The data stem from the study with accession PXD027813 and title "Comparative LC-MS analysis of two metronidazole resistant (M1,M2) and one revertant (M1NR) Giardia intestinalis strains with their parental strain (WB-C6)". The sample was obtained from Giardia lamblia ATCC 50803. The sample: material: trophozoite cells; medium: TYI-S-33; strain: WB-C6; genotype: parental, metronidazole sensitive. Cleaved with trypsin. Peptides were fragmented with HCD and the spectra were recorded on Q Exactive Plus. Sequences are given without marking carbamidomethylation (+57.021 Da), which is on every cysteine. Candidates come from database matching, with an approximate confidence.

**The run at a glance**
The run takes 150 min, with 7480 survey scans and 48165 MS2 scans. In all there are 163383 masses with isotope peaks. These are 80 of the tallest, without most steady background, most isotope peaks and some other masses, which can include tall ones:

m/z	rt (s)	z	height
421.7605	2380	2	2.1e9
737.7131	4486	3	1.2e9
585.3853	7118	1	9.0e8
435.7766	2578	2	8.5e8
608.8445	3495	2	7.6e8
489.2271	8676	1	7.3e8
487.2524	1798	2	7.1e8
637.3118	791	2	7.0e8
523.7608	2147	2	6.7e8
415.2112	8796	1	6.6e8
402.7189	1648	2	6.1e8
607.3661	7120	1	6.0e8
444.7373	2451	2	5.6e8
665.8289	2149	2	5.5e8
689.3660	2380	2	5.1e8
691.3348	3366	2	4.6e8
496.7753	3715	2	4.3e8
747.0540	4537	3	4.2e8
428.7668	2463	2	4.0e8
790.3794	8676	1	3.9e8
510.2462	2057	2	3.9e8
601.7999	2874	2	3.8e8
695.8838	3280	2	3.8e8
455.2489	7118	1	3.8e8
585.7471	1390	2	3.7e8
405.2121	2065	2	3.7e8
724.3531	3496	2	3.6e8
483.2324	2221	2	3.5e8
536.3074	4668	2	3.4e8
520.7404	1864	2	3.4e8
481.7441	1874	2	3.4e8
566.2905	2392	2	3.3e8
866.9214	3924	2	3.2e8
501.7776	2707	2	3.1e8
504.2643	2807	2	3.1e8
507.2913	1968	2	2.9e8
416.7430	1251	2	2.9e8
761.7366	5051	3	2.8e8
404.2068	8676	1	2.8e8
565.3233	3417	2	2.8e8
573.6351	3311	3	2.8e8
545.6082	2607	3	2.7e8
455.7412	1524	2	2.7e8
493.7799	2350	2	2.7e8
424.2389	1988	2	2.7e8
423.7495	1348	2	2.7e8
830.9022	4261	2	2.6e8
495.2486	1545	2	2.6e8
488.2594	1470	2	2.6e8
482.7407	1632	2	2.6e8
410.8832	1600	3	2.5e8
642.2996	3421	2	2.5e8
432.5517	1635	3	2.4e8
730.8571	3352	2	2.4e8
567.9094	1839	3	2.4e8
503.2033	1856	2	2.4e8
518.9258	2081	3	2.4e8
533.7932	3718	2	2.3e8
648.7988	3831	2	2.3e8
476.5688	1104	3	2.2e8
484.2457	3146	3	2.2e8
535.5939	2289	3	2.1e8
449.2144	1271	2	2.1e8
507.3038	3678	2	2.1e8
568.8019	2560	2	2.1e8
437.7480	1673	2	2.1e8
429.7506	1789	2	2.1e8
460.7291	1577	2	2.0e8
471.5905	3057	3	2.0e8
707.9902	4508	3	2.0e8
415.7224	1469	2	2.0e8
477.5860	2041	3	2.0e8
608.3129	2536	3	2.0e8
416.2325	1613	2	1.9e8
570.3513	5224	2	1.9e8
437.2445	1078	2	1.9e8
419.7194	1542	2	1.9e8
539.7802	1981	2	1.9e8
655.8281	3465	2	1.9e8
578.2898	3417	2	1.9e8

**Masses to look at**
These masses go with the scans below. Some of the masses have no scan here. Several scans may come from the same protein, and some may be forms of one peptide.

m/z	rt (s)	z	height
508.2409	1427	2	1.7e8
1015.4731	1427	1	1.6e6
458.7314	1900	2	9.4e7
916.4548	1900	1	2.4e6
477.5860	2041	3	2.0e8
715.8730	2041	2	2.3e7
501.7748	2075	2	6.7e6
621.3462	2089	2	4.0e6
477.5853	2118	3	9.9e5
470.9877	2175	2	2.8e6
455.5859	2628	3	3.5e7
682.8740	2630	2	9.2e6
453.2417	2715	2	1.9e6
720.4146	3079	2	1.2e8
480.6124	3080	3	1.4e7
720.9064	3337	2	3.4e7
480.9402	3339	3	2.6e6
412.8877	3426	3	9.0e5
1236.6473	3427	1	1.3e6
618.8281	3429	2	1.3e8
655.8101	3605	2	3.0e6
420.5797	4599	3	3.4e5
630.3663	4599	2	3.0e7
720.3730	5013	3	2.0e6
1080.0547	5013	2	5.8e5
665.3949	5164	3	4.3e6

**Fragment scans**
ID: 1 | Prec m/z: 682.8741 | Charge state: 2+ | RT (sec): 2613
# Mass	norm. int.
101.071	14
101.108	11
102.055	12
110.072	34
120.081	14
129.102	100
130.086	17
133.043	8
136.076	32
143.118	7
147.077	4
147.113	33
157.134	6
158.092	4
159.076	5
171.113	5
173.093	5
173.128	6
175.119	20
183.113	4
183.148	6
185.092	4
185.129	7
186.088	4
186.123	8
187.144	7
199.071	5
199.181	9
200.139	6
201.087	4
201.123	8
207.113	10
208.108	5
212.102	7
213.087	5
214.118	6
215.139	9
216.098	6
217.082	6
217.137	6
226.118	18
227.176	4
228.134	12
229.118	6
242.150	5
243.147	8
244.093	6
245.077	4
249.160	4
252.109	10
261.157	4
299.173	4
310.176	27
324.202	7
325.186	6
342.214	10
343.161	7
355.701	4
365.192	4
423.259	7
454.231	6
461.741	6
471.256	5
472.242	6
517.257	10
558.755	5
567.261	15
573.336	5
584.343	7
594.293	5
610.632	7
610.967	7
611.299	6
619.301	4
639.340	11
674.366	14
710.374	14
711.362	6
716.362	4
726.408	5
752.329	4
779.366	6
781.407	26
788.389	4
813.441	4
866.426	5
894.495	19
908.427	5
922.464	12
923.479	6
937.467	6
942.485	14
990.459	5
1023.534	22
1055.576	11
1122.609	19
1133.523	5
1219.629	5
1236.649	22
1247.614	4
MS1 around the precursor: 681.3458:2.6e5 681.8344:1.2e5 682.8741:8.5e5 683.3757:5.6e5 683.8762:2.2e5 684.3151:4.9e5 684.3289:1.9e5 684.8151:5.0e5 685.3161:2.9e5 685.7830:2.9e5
Labelled peaks:
147.113: y(1) +K
310.176: y(2) +Y
423.259: y(3) +I
639.340: y(5) +SE
710.374: y(6) +A
781.407: y(7) +A
894.495: y(8) +I
1023.534: y(9) +E
1122.609: y(10) +V
1236.649: y(11) +N
243.147: b(2) +KN
342.214: b(3) +V
471.256: b(4) +E
584.343: b(5) +I
726.408: b(7) +AA
813.441: b(8) +S
942.485: b(9) +E
1055.576: b(10) +I
129.102: y(1)-H2O
130.086: y(1)-NH3
1219.629: y(11)-NH3
226.118: b(2)-NH3
324.202: b(3)-H2O
325.186: b(3)-NH3
454.231: b(4)-NH3
101.108: a(1)
674.366: parent-NH3(2+)
343.161: NVE internal
102.055: immonium E
136.076: immonium Y
Sequence: KNVEIAASEIYK (prob. 99%)
Protein: Carbamate kinase (CBK, O97438)

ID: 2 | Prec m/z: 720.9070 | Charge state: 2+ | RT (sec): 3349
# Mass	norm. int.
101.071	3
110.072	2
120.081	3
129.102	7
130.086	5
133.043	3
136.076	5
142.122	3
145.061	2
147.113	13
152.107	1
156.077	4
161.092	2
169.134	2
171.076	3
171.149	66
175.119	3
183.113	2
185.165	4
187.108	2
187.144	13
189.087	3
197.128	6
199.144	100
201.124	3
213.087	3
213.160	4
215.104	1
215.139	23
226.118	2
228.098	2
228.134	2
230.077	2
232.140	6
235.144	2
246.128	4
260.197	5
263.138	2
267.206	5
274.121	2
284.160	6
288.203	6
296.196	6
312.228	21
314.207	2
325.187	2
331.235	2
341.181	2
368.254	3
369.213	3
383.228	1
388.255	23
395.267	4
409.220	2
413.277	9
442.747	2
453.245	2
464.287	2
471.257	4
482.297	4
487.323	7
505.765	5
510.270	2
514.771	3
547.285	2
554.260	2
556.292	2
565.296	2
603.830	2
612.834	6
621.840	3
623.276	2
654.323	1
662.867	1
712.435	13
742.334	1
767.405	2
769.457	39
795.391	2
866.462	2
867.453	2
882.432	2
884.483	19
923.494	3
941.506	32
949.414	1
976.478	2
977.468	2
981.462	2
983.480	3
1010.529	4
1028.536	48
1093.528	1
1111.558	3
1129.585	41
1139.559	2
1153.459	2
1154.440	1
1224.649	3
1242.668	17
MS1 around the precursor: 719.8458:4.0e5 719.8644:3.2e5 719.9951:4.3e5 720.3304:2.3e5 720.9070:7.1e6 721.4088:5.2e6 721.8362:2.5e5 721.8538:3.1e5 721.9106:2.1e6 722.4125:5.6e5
Labelled peaks:
147.113: y(1) +K
260.197: y(2) +I
331.235: y(3) +A
388.255: y(4) +G
487.323: y(5) +V
712.435: y(7) +PQ
769.457: y(8) +G
884.483: y(9) +N(deam)
442.747: y(9)(2+)
941.506: y(10) +G
471.257: y(10)(2+)
1028.536: y(11) +S
514.771: y(11)(2+)
1129.585: y(12) +T
565.296: y(12)(2+)
1242.668: y(13) +L
621.840: y(13)(2+)
199.144: b(2) +VV
312.228: b(3) +L
413.277: b(4) +T
129.102: y(1)-H2O
130.086: y(1)-NH3
314.207: y(3)-NH3
867.453: y(9)-NH3
1010.529: y(11)-H2O
505.765: y(11)-H2O(2+)
556.292: y(12)-H2O(2+)
1224.649: y(13)-H2O
612.834: y(13)-H2O(2+)
395.267: b(4)-H2O
482.297: b(5)-H2O
171.149: a(2)
145.061: SG internal
161.092: TS-CO internal
171.076: TS-H2O internal
185.165: VL-CO internal
187.144: LT-CO internal
189.087: TS internal
197.128: LT-H2O internal
213.160: VL internal
215.139: LT internal
226.118: PQ internal
228.134: QV internal
230.077: GN(deam)G internal
325.187: PQV internal
453.245: PQVGA internal
101.071: immonium Q
Sequence: VVLTSGN(deam)GPQVGAIK (prob. 99%)
Protein: a variant or close relative of Carbamate kinase (CBK, O97438)

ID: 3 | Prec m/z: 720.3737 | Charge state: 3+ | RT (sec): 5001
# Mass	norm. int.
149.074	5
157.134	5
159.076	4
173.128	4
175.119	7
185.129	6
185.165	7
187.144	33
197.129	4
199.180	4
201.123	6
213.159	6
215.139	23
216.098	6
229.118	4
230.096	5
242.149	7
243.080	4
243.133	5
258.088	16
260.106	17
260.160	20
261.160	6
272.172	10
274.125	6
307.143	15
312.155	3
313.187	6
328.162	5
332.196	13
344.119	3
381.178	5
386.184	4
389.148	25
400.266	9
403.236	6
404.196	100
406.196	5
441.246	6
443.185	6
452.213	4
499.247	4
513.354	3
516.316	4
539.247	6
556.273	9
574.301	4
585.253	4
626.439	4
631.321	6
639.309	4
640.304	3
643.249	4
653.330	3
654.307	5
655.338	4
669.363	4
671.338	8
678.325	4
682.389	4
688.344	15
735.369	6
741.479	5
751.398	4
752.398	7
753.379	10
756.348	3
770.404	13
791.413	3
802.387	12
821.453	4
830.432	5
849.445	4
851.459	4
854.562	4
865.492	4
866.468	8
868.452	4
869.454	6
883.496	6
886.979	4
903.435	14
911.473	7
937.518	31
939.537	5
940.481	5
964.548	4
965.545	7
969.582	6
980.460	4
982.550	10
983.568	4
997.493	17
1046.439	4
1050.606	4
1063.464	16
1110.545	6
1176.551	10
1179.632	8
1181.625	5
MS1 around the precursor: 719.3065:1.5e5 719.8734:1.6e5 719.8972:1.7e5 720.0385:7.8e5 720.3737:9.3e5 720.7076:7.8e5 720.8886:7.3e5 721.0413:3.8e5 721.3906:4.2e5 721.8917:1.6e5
Labelled peaks:
307.143: y(2) +CK
404.196: y(3) +P
574.301: y(5) +GI
631.321: y(6) +G
688.344: y(7) +G
802.387: y(8) +N
903.435: y(9) +T
1063.464: y(10) +C
1176.551: y(11) +I
215.139: b(2) +TL
671.338: b(6)
770.404: b(7) +V
883.496: b(8) +L
982.550: b(9) +V
386.184: y(3)-H2O
1046.439: y(10)-NH3
197.129: b(2)-H2O
653.330: b(6)-H2O
654.307: b(6)-NH3
752.398: b(7)-H2O
753.379: b(7)-NH3
866.468: b(8)-NH3
964.548: b(9)-H2O
187.144: a(2)
185.165: VL-CO internal
201.123: ID-CO internal
213.159: VL internal
216.098: TN internal
229.118: ID internal
230.096: PC-CO internal
258.088: PC internal
328.162: NNV internal
344.119: DNN internal
441.246: NNVL internal
443.185: DNNV internal
965.545: b(9)-H2O M+1
Sequence: TLIDNNVLVICTNGGGIPCK via the M+1 peak (prob. 99%)
Protein: Carbamate kinase (CBK, O97438)

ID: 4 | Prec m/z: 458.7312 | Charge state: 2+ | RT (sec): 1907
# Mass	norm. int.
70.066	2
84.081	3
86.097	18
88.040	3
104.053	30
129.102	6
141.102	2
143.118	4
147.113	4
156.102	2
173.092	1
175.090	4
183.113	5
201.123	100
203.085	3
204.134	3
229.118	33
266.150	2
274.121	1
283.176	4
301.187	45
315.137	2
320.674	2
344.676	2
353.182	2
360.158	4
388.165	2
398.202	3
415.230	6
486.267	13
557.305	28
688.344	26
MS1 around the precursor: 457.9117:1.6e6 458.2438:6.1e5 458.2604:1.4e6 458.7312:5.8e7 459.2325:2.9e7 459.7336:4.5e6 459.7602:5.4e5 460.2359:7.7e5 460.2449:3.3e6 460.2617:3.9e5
Labelled peaks:
147.113: y(1) +K
204.134: y(2) +G
301.187: y(3) +P
415.230: y(4) +N
486.267: y(5) +A
557.305: y(6) +A
688.344: y(7) +M
344.676: y(7)(2+)
229.118: b(2) +DL
360.158: b(3) +M
129.102: y(1)-H2O
283.176: y(3)-H2O
398.202: y(4)-NH3
88.040: a(1)
201.123: a(2)
175.090: MA-CO internal
203.085: MA internal
274.121: MAA internal
388.165: MAAN internal
70.066: immonium P
84.081: immonium K-NH3
86.097: immonium L/I
104.053: immonium M
Sequence: DLMAANPGK (prob. 99%)
Protein: Carbamate kinase (CBK, O97438)

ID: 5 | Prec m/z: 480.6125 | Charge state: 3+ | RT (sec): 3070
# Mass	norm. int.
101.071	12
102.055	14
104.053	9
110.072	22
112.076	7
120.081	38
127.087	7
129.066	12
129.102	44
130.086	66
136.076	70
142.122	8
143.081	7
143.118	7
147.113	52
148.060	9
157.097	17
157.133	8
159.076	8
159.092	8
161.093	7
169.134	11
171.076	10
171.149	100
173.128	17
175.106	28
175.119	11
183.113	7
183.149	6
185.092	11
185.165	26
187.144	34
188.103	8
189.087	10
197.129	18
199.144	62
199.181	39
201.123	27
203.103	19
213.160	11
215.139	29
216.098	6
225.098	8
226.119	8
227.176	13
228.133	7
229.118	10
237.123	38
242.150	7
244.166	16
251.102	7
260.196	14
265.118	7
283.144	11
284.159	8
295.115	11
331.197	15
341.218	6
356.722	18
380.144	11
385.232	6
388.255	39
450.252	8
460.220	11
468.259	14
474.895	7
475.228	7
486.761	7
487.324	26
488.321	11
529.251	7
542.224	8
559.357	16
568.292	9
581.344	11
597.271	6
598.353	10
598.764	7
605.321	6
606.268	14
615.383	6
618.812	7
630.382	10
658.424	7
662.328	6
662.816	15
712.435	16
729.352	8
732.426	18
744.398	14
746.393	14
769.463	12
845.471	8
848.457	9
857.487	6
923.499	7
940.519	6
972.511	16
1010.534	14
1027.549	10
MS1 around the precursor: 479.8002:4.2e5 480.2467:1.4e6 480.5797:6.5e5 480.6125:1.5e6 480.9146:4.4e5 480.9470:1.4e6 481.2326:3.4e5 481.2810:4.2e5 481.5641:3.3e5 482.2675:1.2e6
Against scan 2, this peptide measures about 0.98 Da lighter. Recurring here: scan 2's b(2), y(1), y(2), y(4), y(5), y(7) and y(8). Moved by the same mass: scan 2's y(10) to 940.519, y(11) to 1027.549.
Labelled peaks:
147.113: y(1) +K
260.196: y(2) +I
388.255: y(4) +GA
487.324: y(5) +V
244.166: y(5)(2+)
615.383: y(6) +Q
712.435: y(7) +P
356.722: y(7)(2+)
769.463: y(8) +G
385.232: y(8)(2+)
940.519: y(10) +GN
1027.549: y(11) +S
199.144: b(2) +VV
129.102: y(1)-H2O
130.086: y(1)-NH3
598.353: y(6)-NH3
923.499: y(10)-NH3
1010.534: y(11)-NH3
171.149: a(2)
228.133: VGA internal
242.150: GAI internal
341.218: VGAI internal
101.071: immonium Q
Sequence: VVLTSGNGPQVGAIK (prob. 99%)
Protein: a variant or close relative of Carbamate kinase (CBK, O97438)

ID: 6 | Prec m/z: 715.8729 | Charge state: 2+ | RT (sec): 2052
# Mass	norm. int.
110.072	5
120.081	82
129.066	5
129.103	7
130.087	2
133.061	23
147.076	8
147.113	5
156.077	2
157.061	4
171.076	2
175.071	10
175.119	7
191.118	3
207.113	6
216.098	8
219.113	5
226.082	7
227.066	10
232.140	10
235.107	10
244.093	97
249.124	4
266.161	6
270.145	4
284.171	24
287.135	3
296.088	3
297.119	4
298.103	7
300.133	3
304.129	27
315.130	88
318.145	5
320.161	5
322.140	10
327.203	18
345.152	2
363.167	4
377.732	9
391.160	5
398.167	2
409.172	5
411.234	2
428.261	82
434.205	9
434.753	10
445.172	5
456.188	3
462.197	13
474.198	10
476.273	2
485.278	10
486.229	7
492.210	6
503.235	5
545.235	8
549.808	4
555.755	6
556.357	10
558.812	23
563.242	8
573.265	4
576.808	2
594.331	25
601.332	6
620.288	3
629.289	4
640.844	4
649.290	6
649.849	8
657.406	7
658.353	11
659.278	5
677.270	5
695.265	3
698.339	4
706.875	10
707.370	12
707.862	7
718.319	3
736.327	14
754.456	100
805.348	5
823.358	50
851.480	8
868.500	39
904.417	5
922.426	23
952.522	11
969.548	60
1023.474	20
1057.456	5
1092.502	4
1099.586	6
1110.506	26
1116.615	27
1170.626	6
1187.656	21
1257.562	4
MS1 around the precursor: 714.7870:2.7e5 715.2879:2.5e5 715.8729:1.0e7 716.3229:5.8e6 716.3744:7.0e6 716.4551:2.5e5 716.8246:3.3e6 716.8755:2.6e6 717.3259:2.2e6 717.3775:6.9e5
Labelled peaks:
175.119: y(1) +R
232.140: y(2) +G
428.261: y(4) +PV
556.357: y(5) +K
657.406: y(6) +T
754.456: y(7) +P
377.732: y(7)(2+)
868.500: y(8) +N
434.753: y(8)(2+)
969.548: y(9) +T
485.278: y(9)(2+)
1116.615: y(10) +F
558.812: y(10)(2+)
1187.656: y(11) +A
594.331: y(11)(2+)
658.353: y(12)(2+) +Q
244.093: b(2) +DQ
315.130: b(3) +A
462.197: b(4) +F
563.242: b(5) +T
411.234: y(4)-NH3
851.480: y(8)-NH3
952.522: y(9)-NH3
476.273: y(9)-H2O(2+)
1099.586: y(10)-NH3
549.808: y(10)-H2O(2+)
1170.626: y(11)-NH3
649.849: y(12)-NH3(2+)
226.082: b(2)-H2O
227.066: b(2)-NH3
297.119: b(3)-H2O
298.103: b(3)-NH3
445.172: b(4)-NH3
545.235: b(5)-H2O
659.278: b(6)-H2O
216.098: a(2)
287.135: a(3)
434.205: a(4)
191.118: AF-CO internal
219.113: AF internal
249.124: FT internal
320.161: AFT internal
327.203: PTK internal
363.167: FTN internal
120.081: immonium F
Sequence: DQAFTNPTKPVGR (prob. 99%)
Protein: a variant or close relative of Carbamate kinase (CBK, O97438)

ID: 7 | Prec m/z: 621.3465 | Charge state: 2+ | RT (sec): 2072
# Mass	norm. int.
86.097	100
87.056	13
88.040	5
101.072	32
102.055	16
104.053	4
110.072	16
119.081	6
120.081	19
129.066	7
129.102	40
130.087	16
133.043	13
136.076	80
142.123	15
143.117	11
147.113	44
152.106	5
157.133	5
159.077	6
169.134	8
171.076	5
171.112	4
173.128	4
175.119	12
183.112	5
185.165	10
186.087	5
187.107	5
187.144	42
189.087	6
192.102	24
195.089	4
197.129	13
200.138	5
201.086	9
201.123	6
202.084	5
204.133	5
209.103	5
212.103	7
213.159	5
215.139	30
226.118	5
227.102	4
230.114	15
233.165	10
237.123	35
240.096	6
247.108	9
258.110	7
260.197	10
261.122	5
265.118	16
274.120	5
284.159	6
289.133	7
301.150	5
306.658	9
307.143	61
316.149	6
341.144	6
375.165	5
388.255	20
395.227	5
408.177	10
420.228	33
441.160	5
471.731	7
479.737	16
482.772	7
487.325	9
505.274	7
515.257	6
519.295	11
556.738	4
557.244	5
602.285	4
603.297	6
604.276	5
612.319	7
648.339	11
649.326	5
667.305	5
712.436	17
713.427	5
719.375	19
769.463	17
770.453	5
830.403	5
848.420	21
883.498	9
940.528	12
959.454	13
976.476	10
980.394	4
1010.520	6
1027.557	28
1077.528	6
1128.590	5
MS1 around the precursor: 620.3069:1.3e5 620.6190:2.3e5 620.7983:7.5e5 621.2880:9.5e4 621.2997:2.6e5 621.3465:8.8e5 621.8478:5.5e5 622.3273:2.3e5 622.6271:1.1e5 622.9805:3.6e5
Against scan 5, this peptide measures about 198.14 Da lighter. The peaks in common include that scan's y(1), y(2), y(4), y(5), y(7), y(8), y(10) and y(11).
Labelled peaks:
147.113: y(1) +K
260.197: y(2) +I
388.255: y(4) +GA
487.325: y(5) +V
712.436: y(7) +PQ
769.463: y(8) +G
883.498: y(9) +N
940.528: y(10) +G
1027.557: y(11) +S
1128.590: y(12) +T
215.139: b(2) +LT
129.102: y(1)-H2O
130.087: y(1)-NH3
1010.520: y(11)-NH3
505.274: y(11)-H2O(2+)
197.129: b(2)-H2O
284.159: b(3)-H2O
187.144: a(2)
86.097: immonium L/I
87.056: immonium N
101.072: immonium Q
Sequence: LTSGNGPQVGAIK (prob. 99%)
Protein: a variant or close relative of Carbamate kinase (CBK, O97438)

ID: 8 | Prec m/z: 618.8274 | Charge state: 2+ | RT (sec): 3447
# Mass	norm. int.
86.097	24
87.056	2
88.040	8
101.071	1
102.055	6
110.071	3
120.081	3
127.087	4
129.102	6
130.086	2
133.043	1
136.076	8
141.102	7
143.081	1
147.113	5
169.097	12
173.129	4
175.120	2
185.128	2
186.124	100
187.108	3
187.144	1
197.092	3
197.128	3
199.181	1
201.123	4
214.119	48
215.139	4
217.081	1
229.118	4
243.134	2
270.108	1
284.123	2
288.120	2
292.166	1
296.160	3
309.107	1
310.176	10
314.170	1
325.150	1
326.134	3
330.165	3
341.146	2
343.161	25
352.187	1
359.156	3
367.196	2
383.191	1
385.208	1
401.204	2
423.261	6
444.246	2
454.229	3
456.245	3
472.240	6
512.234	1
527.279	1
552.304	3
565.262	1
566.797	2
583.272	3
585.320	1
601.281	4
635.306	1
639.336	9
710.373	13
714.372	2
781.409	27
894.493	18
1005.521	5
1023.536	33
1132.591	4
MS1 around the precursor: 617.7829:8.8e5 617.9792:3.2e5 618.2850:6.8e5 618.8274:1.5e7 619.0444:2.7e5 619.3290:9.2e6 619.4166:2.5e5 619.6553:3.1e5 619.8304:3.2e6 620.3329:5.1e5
Relative to scan 1, this peptide measures about 128.09 Da lighter. Shared peaks include scan 1's y(1), y(2), y(3), y(5), y(6), y(7), y(8) and y(9). Shifted by that mass: that scan's b(3) to 214.119 (b(2) here), b(4) to 343.161 (b(3) here), b(5) to 456.245 (b(4) here).
Labelled peaks:
147.113: y(1) +K
310.176: y(2) +Y
423.261: y(3) +I
552.304: y(4) +E
639.336: y(5) +S
710.373: y(6) +A
781.409: y(7) +A
894.493: y(8) +I
1023.536: y(9) +E
214.119: b(2) +NV
343.161: b(3) +E
456.245: b(4) +I
527.279: b(5) +A
129.102: y(1)-H2O
130.086: y(1)-NH3
292.166: y(2)-H2O
1005.521: y(9)-H2O
197.092: b(2)-NH3
325.150: b(3)-H2O
326.134: b(3)-NH3
87.056: a(1)
186.124: a(2)
143.081: AA internal
185.128: IA internal
201.123: VE-CO internal
215.139: EI-CO internal
217.081: SE internal
229.118: VE internal
243.134: EI internal
270.108: ASE-H2O internal
288.120: ASE internal
296.160: EIA-H2O internal
314.170: EIA internal
330.165: SEI internal
359.156: AASE internal
385.208: EIAA internal
401.204: ASEI internal
86.097: immonium L/I
102.055: immonium E
136.076: immonium Y
Sequence: NVEIAASEIYK (prob. 99%)
Protein: Carbamate kinase (CBK, O97438)

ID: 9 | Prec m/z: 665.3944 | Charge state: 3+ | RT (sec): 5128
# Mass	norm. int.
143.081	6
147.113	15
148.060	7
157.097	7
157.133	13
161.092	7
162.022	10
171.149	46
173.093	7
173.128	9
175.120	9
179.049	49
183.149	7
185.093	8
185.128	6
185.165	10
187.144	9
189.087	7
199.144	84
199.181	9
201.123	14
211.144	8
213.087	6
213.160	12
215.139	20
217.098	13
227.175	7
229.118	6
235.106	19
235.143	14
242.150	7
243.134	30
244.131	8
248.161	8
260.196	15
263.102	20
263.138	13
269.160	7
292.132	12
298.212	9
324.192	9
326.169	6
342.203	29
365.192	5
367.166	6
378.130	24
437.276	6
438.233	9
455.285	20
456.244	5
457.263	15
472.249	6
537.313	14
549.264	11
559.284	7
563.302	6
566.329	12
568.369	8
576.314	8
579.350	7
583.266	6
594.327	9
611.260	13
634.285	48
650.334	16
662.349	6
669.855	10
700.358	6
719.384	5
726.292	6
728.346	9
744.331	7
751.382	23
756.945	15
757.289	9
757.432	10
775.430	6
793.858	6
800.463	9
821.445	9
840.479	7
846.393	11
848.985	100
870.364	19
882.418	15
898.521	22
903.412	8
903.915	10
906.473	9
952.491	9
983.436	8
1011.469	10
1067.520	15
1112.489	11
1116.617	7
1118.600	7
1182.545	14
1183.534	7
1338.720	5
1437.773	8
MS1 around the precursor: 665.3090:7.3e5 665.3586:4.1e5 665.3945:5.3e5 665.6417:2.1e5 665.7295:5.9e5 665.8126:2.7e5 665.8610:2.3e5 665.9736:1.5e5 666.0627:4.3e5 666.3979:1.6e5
Labelled peaks:
147.113: y(1) +K
260.196: y(2) +I
756.945: y(13)(2+)
800.463: y(14)(2+) +S
848.985: y(15)(2+) +P
566.329: y(15)(3+)
898.521: y(16)(2+) +V
199.144: b(2) +VV
298.212: b(3) +V
579.350: b(6) +PSP
840.479: y(15)-NH3(2+)
171.149: a(2)
324.192: EIV-H2O internal
342.203: EIV internal
455.285: LEIV internal
Sequence: VVVPSPRPLEIVEYGVIK (prob. 90%)
Protein: Carbamate kinase (CBK, O97438)

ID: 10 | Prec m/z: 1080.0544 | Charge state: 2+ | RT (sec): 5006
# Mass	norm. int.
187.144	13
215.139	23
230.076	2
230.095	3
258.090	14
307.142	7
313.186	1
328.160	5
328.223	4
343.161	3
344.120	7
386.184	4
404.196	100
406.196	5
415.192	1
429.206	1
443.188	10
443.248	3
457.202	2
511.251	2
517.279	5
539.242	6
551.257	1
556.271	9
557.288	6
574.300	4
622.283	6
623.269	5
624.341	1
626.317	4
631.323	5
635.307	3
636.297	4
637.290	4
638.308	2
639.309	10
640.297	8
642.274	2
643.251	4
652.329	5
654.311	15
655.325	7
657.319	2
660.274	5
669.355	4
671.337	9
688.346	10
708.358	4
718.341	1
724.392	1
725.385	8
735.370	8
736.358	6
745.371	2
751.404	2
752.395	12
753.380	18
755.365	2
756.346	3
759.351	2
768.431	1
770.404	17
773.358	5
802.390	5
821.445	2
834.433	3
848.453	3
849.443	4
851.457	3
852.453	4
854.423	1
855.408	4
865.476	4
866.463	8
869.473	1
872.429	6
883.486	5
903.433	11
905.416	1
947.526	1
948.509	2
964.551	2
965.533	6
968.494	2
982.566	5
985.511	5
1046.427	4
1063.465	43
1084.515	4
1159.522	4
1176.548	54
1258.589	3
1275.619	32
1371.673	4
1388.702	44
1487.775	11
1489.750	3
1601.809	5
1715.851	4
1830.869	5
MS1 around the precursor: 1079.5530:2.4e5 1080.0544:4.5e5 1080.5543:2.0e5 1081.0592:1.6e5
Labelled peaks:
307.142: y(2) +CK
404.196: y(3) +P
517.279: y(4) +I
574.300: y(5) +G
631.323: y(6) +G
688.346: y(7) +G
802.390: y(8) +N
903.433: y(9) +T
1063.465: y(10) +C
1176.548: y(11) +I
1275.619: y(12) +V
638.308: y(12)(2+)
1388.702: y(13) +L
1487.775: y(14) +V
1601.809: y(15) +N
1715.851: y(16) +N
1830.869: y(17) +D
215.139: b(2) +TL
328.223: b(3) +I
443.248: b(4) +D
557.288: b(5) +N
671.337: b(6) +N
770.404: b(7) +V
883.486: b(8) +L
982.566: b(9) +V
386.184: y(3)-H2O
1046.427: y(10)-NH3
1159.522: y(11)-NH3
1258.589: y(12)-NH3
1371.673: y(13)-NH3
654.311: b(6)-NH3
752.395: b(7)-H2O
753.380: b(7)-NH3
865.476: b(8)-H2O
866.463: b(8)-NH3
964.551: b(9)-H2O
965.533: b(9)-NH3
187.144: a(2)
230.076: DN internal
230.095: PC-CO internal
258.090: PC internal
328.160: NNV internal
343.161: IDN internal
344.120: DNN internal
443.188: DNNV internal
457.202: IDNN internal
Sequence: TLIDNNVLVICTNGGGIPCK via the M+1 peak (prob. 99%)
Protein: Carbamate kinase (CBK, O97438)

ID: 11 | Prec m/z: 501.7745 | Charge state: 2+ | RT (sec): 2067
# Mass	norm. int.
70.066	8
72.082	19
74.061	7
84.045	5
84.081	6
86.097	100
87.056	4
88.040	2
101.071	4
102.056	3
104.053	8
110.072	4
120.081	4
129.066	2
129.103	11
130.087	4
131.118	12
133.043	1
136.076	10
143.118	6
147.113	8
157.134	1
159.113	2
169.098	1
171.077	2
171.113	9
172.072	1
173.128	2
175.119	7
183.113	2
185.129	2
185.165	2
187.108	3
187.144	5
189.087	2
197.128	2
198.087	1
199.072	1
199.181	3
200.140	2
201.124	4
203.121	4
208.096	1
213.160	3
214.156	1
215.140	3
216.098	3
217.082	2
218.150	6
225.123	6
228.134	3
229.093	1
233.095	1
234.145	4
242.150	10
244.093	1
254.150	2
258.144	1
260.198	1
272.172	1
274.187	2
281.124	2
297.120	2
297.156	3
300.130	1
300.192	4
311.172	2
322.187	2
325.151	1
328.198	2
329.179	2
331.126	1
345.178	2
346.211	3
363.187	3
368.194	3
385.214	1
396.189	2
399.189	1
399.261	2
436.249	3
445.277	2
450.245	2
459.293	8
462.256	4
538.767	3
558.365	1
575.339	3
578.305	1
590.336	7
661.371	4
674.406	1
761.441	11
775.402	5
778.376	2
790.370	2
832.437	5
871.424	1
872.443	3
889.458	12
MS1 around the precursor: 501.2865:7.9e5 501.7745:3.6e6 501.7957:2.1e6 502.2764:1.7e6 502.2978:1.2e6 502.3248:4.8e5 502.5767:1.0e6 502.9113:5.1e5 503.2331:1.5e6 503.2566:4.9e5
Labelled peaks:
147.113: y(1) +K
218.150: y(2) +A
346.211: y(3) +Q
459.293: y(4) +L
590.336: y(5) +M
661.371: y(6) +A
832.437: y(8) +GN
889.458: y(9) +G
171.113: b(2) +LG
228.134: b(3) +G
129.103: y(1)-H2O
130.087: y(1)-NH3
201.124: y(2)-NH3
328.198: y(3)-H2O
329.179: y(3)-NH3
325.151: b(4)-NH3
396.189: b(5)-NH3
143.118: a(2)
200.140: a(3)
172.072: GN internal
214.156: LQ-CO internal
229.093: GGN internal
242.150: LQ internal
300.130: GGNA internal
84.045: immonium Q-NH3
84.081: immonium K-NH3
86.097: immonium L/I
87.056: immonium N
101.071: immonium Q
104.053: immonium M
Sequence: LGGNAMLQAK (prob. 99%)
Protein: Carbamate kinase (CBK, O97438)

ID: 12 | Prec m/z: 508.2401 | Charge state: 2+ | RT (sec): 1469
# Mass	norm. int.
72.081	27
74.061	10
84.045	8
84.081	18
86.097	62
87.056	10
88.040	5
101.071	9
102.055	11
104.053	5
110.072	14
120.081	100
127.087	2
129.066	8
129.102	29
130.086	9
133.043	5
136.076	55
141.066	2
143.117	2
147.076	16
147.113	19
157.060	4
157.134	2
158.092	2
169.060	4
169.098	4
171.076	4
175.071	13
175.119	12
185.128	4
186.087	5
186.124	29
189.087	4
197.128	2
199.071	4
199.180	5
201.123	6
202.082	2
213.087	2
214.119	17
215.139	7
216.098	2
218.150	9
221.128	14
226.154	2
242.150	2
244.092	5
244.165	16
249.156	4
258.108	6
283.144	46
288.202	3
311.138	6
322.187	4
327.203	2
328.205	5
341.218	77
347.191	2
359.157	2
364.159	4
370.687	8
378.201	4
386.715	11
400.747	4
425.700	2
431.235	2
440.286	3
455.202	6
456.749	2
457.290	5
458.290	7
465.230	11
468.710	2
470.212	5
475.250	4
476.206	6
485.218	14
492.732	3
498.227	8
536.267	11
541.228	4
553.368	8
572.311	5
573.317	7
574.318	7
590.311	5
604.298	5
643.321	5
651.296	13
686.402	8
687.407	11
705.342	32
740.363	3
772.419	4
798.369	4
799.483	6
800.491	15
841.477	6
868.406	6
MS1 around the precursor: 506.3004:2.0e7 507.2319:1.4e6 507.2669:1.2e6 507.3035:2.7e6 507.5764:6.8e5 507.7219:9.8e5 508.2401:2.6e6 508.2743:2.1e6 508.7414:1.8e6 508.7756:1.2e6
Labelled peaks:
147.113: y(1) +K
218.150: y(2) +A
347.191: y(3) +E
475.250: y(4) +Q
604.298: y(5) +E
705.342: y(6) +T
868.406: y(7) +Y
311.138: b(2) +FY
541.228: b(4) +TE
129.102: y(1)-H2O
130.086: y(1)-NH3
201.123: y(2)-NH3
425.700: y(7)-H2O(2+)
283.144: a(2)
359.157: TEQ internal
74.061: immonium T
84.045: immonium E-H2O
84.081: immonium K-NH3
101.071: immonium Q
102.055: immonium E
120.081: immonium F
136.076: immonium Y
Sequence: FYTEQEAK (prob. 99%)
Protein: Carbamate kinase (CBK, O97438)

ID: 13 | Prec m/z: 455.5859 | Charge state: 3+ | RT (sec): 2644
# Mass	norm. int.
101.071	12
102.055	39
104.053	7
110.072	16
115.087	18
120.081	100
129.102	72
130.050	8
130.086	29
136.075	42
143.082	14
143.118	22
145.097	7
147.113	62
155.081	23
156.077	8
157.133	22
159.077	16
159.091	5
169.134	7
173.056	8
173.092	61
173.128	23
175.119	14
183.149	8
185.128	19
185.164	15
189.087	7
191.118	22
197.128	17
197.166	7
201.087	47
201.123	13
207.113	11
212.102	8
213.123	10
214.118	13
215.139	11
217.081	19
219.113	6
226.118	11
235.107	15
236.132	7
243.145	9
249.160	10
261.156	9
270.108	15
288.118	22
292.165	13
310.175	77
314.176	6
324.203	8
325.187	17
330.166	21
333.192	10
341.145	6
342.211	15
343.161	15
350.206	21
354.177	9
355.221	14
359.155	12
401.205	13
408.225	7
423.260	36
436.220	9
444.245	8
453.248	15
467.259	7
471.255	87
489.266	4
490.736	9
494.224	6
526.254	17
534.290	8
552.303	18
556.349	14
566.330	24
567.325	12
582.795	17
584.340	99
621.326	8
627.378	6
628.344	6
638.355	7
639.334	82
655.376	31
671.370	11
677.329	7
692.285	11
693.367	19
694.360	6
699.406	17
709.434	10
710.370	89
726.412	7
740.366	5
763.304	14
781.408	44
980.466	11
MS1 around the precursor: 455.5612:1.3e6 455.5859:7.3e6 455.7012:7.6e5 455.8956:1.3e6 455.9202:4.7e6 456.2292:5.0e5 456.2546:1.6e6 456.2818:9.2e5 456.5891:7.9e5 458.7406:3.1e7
The same neutral mass as scan 1, at another charge. Recurring here: scan 1's b(5), b(7), y(1), y(2), y(3), y(5), y(6) and y(7).
Labelled peaks:
147.113: y(1) +K
310.175: y(2) +Y
423.260: y(3) +I
552.303: y(4) +E
639.334: y(5) +S
710.370: y(6) +A
781.408: y(7) +A
243.145: b(2) +KN
342.211: b(3) +V
471.255: b(4) +E
236.132: b(4)(2+)
584.340: b(5) +I
655.376: b(6) +A
726.412: b(7) +A
129.102: y(1)-H2O
130.086: y(1)-NH3
292.165: y(2)-H2O
534.290: y(4)-H2O
621.326: y(5)-H2O
226.118: b(2)-NH3
324.203: b(3)-H2O
325.187: b(3)-NH3
453.248: b(4)-H2O
566.330: b(5)-H2O
638.355: b(6)-NH3
556.349: a(5)
627.378: a(6)
115.087: AA-CO internal
143.082: AA internal
157.133: IA-CO internal
159.077: AS internal
185.128: IA internal
189.087: SE-CO internal
214.118: NV internal
217.081: SE internal
270.108: ASE-H2O internal
288.118: ASE internal
330.166: SEI internal
343.161: NVE internal
359.155: AASE internal
401.205: ASEI internal
102.055: immonium E
136.075: immonium Y
Sequence: KNVEIAASEIYK (prob. 99%)
Protein: Carbamate kinase (CBK, O97438)

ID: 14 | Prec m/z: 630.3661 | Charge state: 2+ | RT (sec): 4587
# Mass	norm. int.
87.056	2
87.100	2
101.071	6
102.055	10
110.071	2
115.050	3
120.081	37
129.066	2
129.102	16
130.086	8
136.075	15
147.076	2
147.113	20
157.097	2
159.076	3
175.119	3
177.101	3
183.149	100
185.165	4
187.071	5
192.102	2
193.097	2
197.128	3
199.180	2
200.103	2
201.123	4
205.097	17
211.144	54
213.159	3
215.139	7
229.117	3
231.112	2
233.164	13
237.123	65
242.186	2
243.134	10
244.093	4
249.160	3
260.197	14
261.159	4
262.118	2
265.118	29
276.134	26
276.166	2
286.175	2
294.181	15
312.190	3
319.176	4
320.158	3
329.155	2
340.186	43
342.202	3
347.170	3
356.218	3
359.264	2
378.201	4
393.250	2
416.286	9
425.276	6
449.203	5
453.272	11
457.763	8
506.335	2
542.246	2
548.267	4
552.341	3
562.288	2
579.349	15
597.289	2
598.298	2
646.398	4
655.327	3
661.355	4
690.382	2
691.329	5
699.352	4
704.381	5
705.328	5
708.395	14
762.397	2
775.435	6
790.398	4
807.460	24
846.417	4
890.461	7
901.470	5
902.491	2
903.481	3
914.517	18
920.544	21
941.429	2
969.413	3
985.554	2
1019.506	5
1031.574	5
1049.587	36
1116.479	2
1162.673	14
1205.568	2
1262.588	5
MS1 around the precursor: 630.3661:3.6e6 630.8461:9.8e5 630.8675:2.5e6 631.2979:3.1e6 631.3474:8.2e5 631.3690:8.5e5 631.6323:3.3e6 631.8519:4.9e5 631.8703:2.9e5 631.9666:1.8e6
Labelled peaks:
147.113: y(1) +K
260.197: y(2) +I
359.264: y(3) +V
416.286: y(4) +G
579.349: y(5) +Y
708.395: y(6) +E
807.460: y(7) +V
920.544: y(8) +I
1049.587: y(9) +E
1162.673: y(10) +L
211.144: b(2) +PL
340.186: b(3) +E
453.272: b(4) +I
552.341: b(5) +V
901.470: b(8) +EYG
129.102: y(1)-H2O
130.086: y(1)-NH3
242.186: y(2)-H2O
690.382: y(6)-H2O
1031.574: y(9)-H2O
183.149: a(2)
312.190: a(3)
425.276: a(4)
157.097: GV internal
185.165: IV-CO internal
201.123: VE-CO internal
213.159: IV internal
215.139: LE-CO internal
229.117: VE internal
243.134: LE internal
320.158: YGV internal
342.202: EIV internal
356.218: LEI internal
449.203: VEYG internal
102.055: immonium E
136.075: immonium Y
Sequence: PLEIVEYGVIK (prob. 99%)
Protein: Carbamate kinase (CBK, O97438)

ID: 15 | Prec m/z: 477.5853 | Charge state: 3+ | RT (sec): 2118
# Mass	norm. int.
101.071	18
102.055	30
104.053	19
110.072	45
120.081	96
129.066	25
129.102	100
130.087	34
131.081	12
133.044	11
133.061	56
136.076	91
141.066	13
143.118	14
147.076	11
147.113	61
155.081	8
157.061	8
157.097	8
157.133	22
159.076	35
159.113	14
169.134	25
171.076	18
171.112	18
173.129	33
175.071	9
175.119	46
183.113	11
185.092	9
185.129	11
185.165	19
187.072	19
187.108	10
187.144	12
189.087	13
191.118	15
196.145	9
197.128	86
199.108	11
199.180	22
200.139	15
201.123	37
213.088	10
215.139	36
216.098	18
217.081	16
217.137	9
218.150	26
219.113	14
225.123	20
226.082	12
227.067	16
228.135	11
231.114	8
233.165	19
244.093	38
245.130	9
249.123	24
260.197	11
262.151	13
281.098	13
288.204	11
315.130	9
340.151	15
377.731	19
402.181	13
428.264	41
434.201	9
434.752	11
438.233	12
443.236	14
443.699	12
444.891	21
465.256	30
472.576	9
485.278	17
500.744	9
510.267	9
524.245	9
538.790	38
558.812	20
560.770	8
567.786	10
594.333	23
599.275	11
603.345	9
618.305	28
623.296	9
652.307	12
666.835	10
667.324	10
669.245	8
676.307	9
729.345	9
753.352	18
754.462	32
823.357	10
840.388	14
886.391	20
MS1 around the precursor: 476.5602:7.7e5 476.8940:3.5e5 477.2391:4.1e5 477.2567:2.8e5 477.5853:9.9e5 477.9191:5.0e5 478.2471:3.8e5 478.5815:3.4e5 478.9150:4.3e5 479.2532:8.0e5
Same neutral mass as scan 6, at another charge. Shared peaks include that scan's y(1), y(4), y(7), y(7)(2+), y(8)(2+), y(9)(2+), y(10)(2+) and y(11)(2+).
Labelled peaks:
175.119: y(1) +R
428.264: y(4) +PVG
754.462: y(7) +PTK
377.731: y(7)(2+)
434.752: y(8)(2+) +N
485.278: y(9)(2+) +T
558.812: y(10)(2+) +F
594.333: y(11)(2+) +A
244.093: b(2) +DQ
315.130: b(3) +A
226.082: b(2)-H2O
227.067: b(2)-NH3
216.098: a(2)
101.071: immonium Q
120.081: immonium F
Sequence: DQAFTNPTKPVGR (prob. 99%)
Protein: a variant or close relative of Carbamate kinase (CBK, O97438)

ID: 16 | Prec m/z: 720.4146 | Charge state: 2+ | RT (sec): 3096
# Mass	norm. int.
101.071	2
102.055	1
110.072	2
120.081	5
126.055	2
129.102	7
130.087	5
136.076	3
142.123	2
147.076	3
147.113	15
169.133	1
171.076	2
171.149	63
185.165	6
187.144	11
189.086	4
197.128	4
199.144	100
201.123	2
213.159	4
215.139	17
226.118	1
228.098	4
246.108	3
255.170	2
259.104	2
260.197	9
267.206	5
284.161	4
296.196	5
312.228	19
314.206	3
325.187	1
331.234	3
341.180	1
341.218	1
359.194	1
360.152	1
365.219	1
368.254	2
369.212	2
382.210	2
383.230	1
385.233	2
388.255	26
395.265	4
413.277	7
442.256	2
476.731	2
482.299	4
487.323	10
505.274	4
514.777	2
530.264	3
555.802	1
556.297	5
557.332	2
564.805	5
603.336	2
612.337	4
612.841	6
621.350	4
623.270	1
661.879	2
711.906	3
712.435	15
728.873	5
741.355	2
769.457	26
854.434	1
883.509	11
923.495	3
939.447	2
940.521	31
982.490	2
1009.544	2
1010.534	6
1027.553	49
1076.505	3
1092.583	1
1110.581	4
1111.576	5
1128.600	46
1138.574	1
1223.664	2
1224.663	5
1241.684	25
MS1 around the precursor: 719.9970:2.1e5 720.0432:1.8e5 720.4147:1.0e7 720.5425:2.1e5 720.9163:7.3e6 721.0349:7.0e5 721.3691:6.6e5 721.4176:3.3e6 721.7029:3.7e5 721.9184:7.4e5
The same neutral mass as scan 5, at another charge and at about the same time. Recurring here: that scan's y(2), y(4), y(5), y(7), y(8), y(8)(2+), y(10) and y(11).
Labelled peaks:
147.113: y(1) +K
260.197: y(2) +I
331.234: y(3) +A
388.255: y(4) +G
487.323: y(5) +V
712.435: y(7) +PQ
769.457: y(8) +G
385.233: y(8)(2+)
442.256: y(9)(2+) +N
940.521: y(10) +G
1027.553: y(11) +S
1128.600: y(12) +T
564.805: y(12)(2+)
1241.684: y(13) +L
621.350: y(13)(2+)
199.144: b(2) +VV
312.228: b(3) +L
413.277: b(4) +T
557.332: b(6) +SG
129.102: y(1)-H2O
130.087: y(1)-NH3
314.206: y(3)-NH3
923.495: y(10)-NH3
1009.544: y(11)-H2O
1010.534: y(11)-NH3
505.274: y(11)-H2O(2+)
1110.581: y(12)-H2O
1111.576: y(12)-NH3
555.802: y(12)-H2O(2+)
1223.664: y(13)-H2O
1224.663: y(13)-NH3
612.337: y(13)-H2O(2+)
661.879: y(14)-H2O(2+)
395.265: b(4)-H2O
482.299: b(5)-H2O
171.149: a(2)
711.906: parent-NH3(2+)
171.076: TS-H2O internal
185.165: VL-CO internal
187.144: LT-CO internal
189.086: TS internal
197.128: LT-H2O internal
213.159: VL internal
215.139: LT internal
226.118: PQ internal
228.098: TSG-H2O internal
246.108: TSG internal
259.104: SGN internal
325.187: PQV internal
341.218: VGAI internal
359.194: LTSG internal
360.152: TSGN internal
382.210: GPQV internal
101.071: immonium Q
612.841: y(13)-H2O(2+) M+1
Sequence: VVLTSGNGPQVGAIK (prob. 99%)
Protein: a variant or close relative of Carbamate kinase (CBK, O97438)

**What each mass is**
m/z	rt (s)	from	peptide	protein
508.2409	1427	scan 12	FYTEQEAK	CBK
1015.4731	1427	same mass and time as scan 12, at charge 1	FYTEQEAK	CBK
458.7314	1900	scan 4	DLMAANPGK	CBK
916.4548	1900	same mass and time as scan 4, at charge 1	DLMAANPGK	CBK
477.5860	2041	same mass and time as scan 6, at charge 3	DQAFTNPTKPVGR	a variant or close relative of CBK
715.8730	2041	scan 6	DQAFTNPTKPVGR	a variant or close relative of CBK
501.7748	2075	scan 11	LGGNAMLQAK	CBK
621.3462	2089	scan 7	LTSGNGPQVGAIK	a variant or close relative of CBK
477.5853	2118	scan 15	DQAFTNPTKPVGR	a variant or close relative of CBK
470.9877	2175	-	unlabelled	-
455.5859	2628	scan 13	KNVEIAASEIYK	CBK
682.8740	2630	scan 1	KNVEIAASEIYK	CBK
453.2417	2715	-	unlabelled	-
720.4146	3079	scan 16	VVLTSGNGPQVGAIK	a variant or close relative of CBK
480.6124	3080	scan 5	VVLTSGNGPQVGAIK	a variant or close relative of CBK
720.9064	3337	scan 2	VVLTSGN(deam)GPQVGAIK	a variant or close relative of CBK
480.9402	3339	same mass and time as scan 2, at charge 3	VVLTSGN(deam)GPQVGAIK	a variant or close relative of CBK
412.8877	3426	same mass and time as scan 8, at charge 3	NVEIAASEIYK	CBK
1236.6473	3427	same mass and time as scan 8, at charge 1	NVEIAASEIYK	CBK
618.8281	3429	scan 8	NVEIAASEIYK	CBK
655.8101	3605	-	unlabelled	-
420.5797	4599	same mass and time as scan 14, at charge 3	PLEIVEYGVIK	CBK
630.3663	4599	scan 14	PLEIVEYGVIK	CBK
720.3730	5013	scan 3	TLIDNNVLVICTNGGGIPCK via the M+1 peak	CBK
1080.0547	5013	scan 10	TLIDNNVLVICTNGGGIPCK via the M+1 peak	CBK
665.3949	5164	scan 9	VVVPSPRPLEIVEYGVIK	CBK

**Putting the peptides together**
- Scans 1, 2, 3, 4, 5, 6, 7, 8, 9, 10, 11, 12, 13, 14, 15 and 16: 11 peptides of Carbamate kinase (CBK, O97438) or of its close relatives.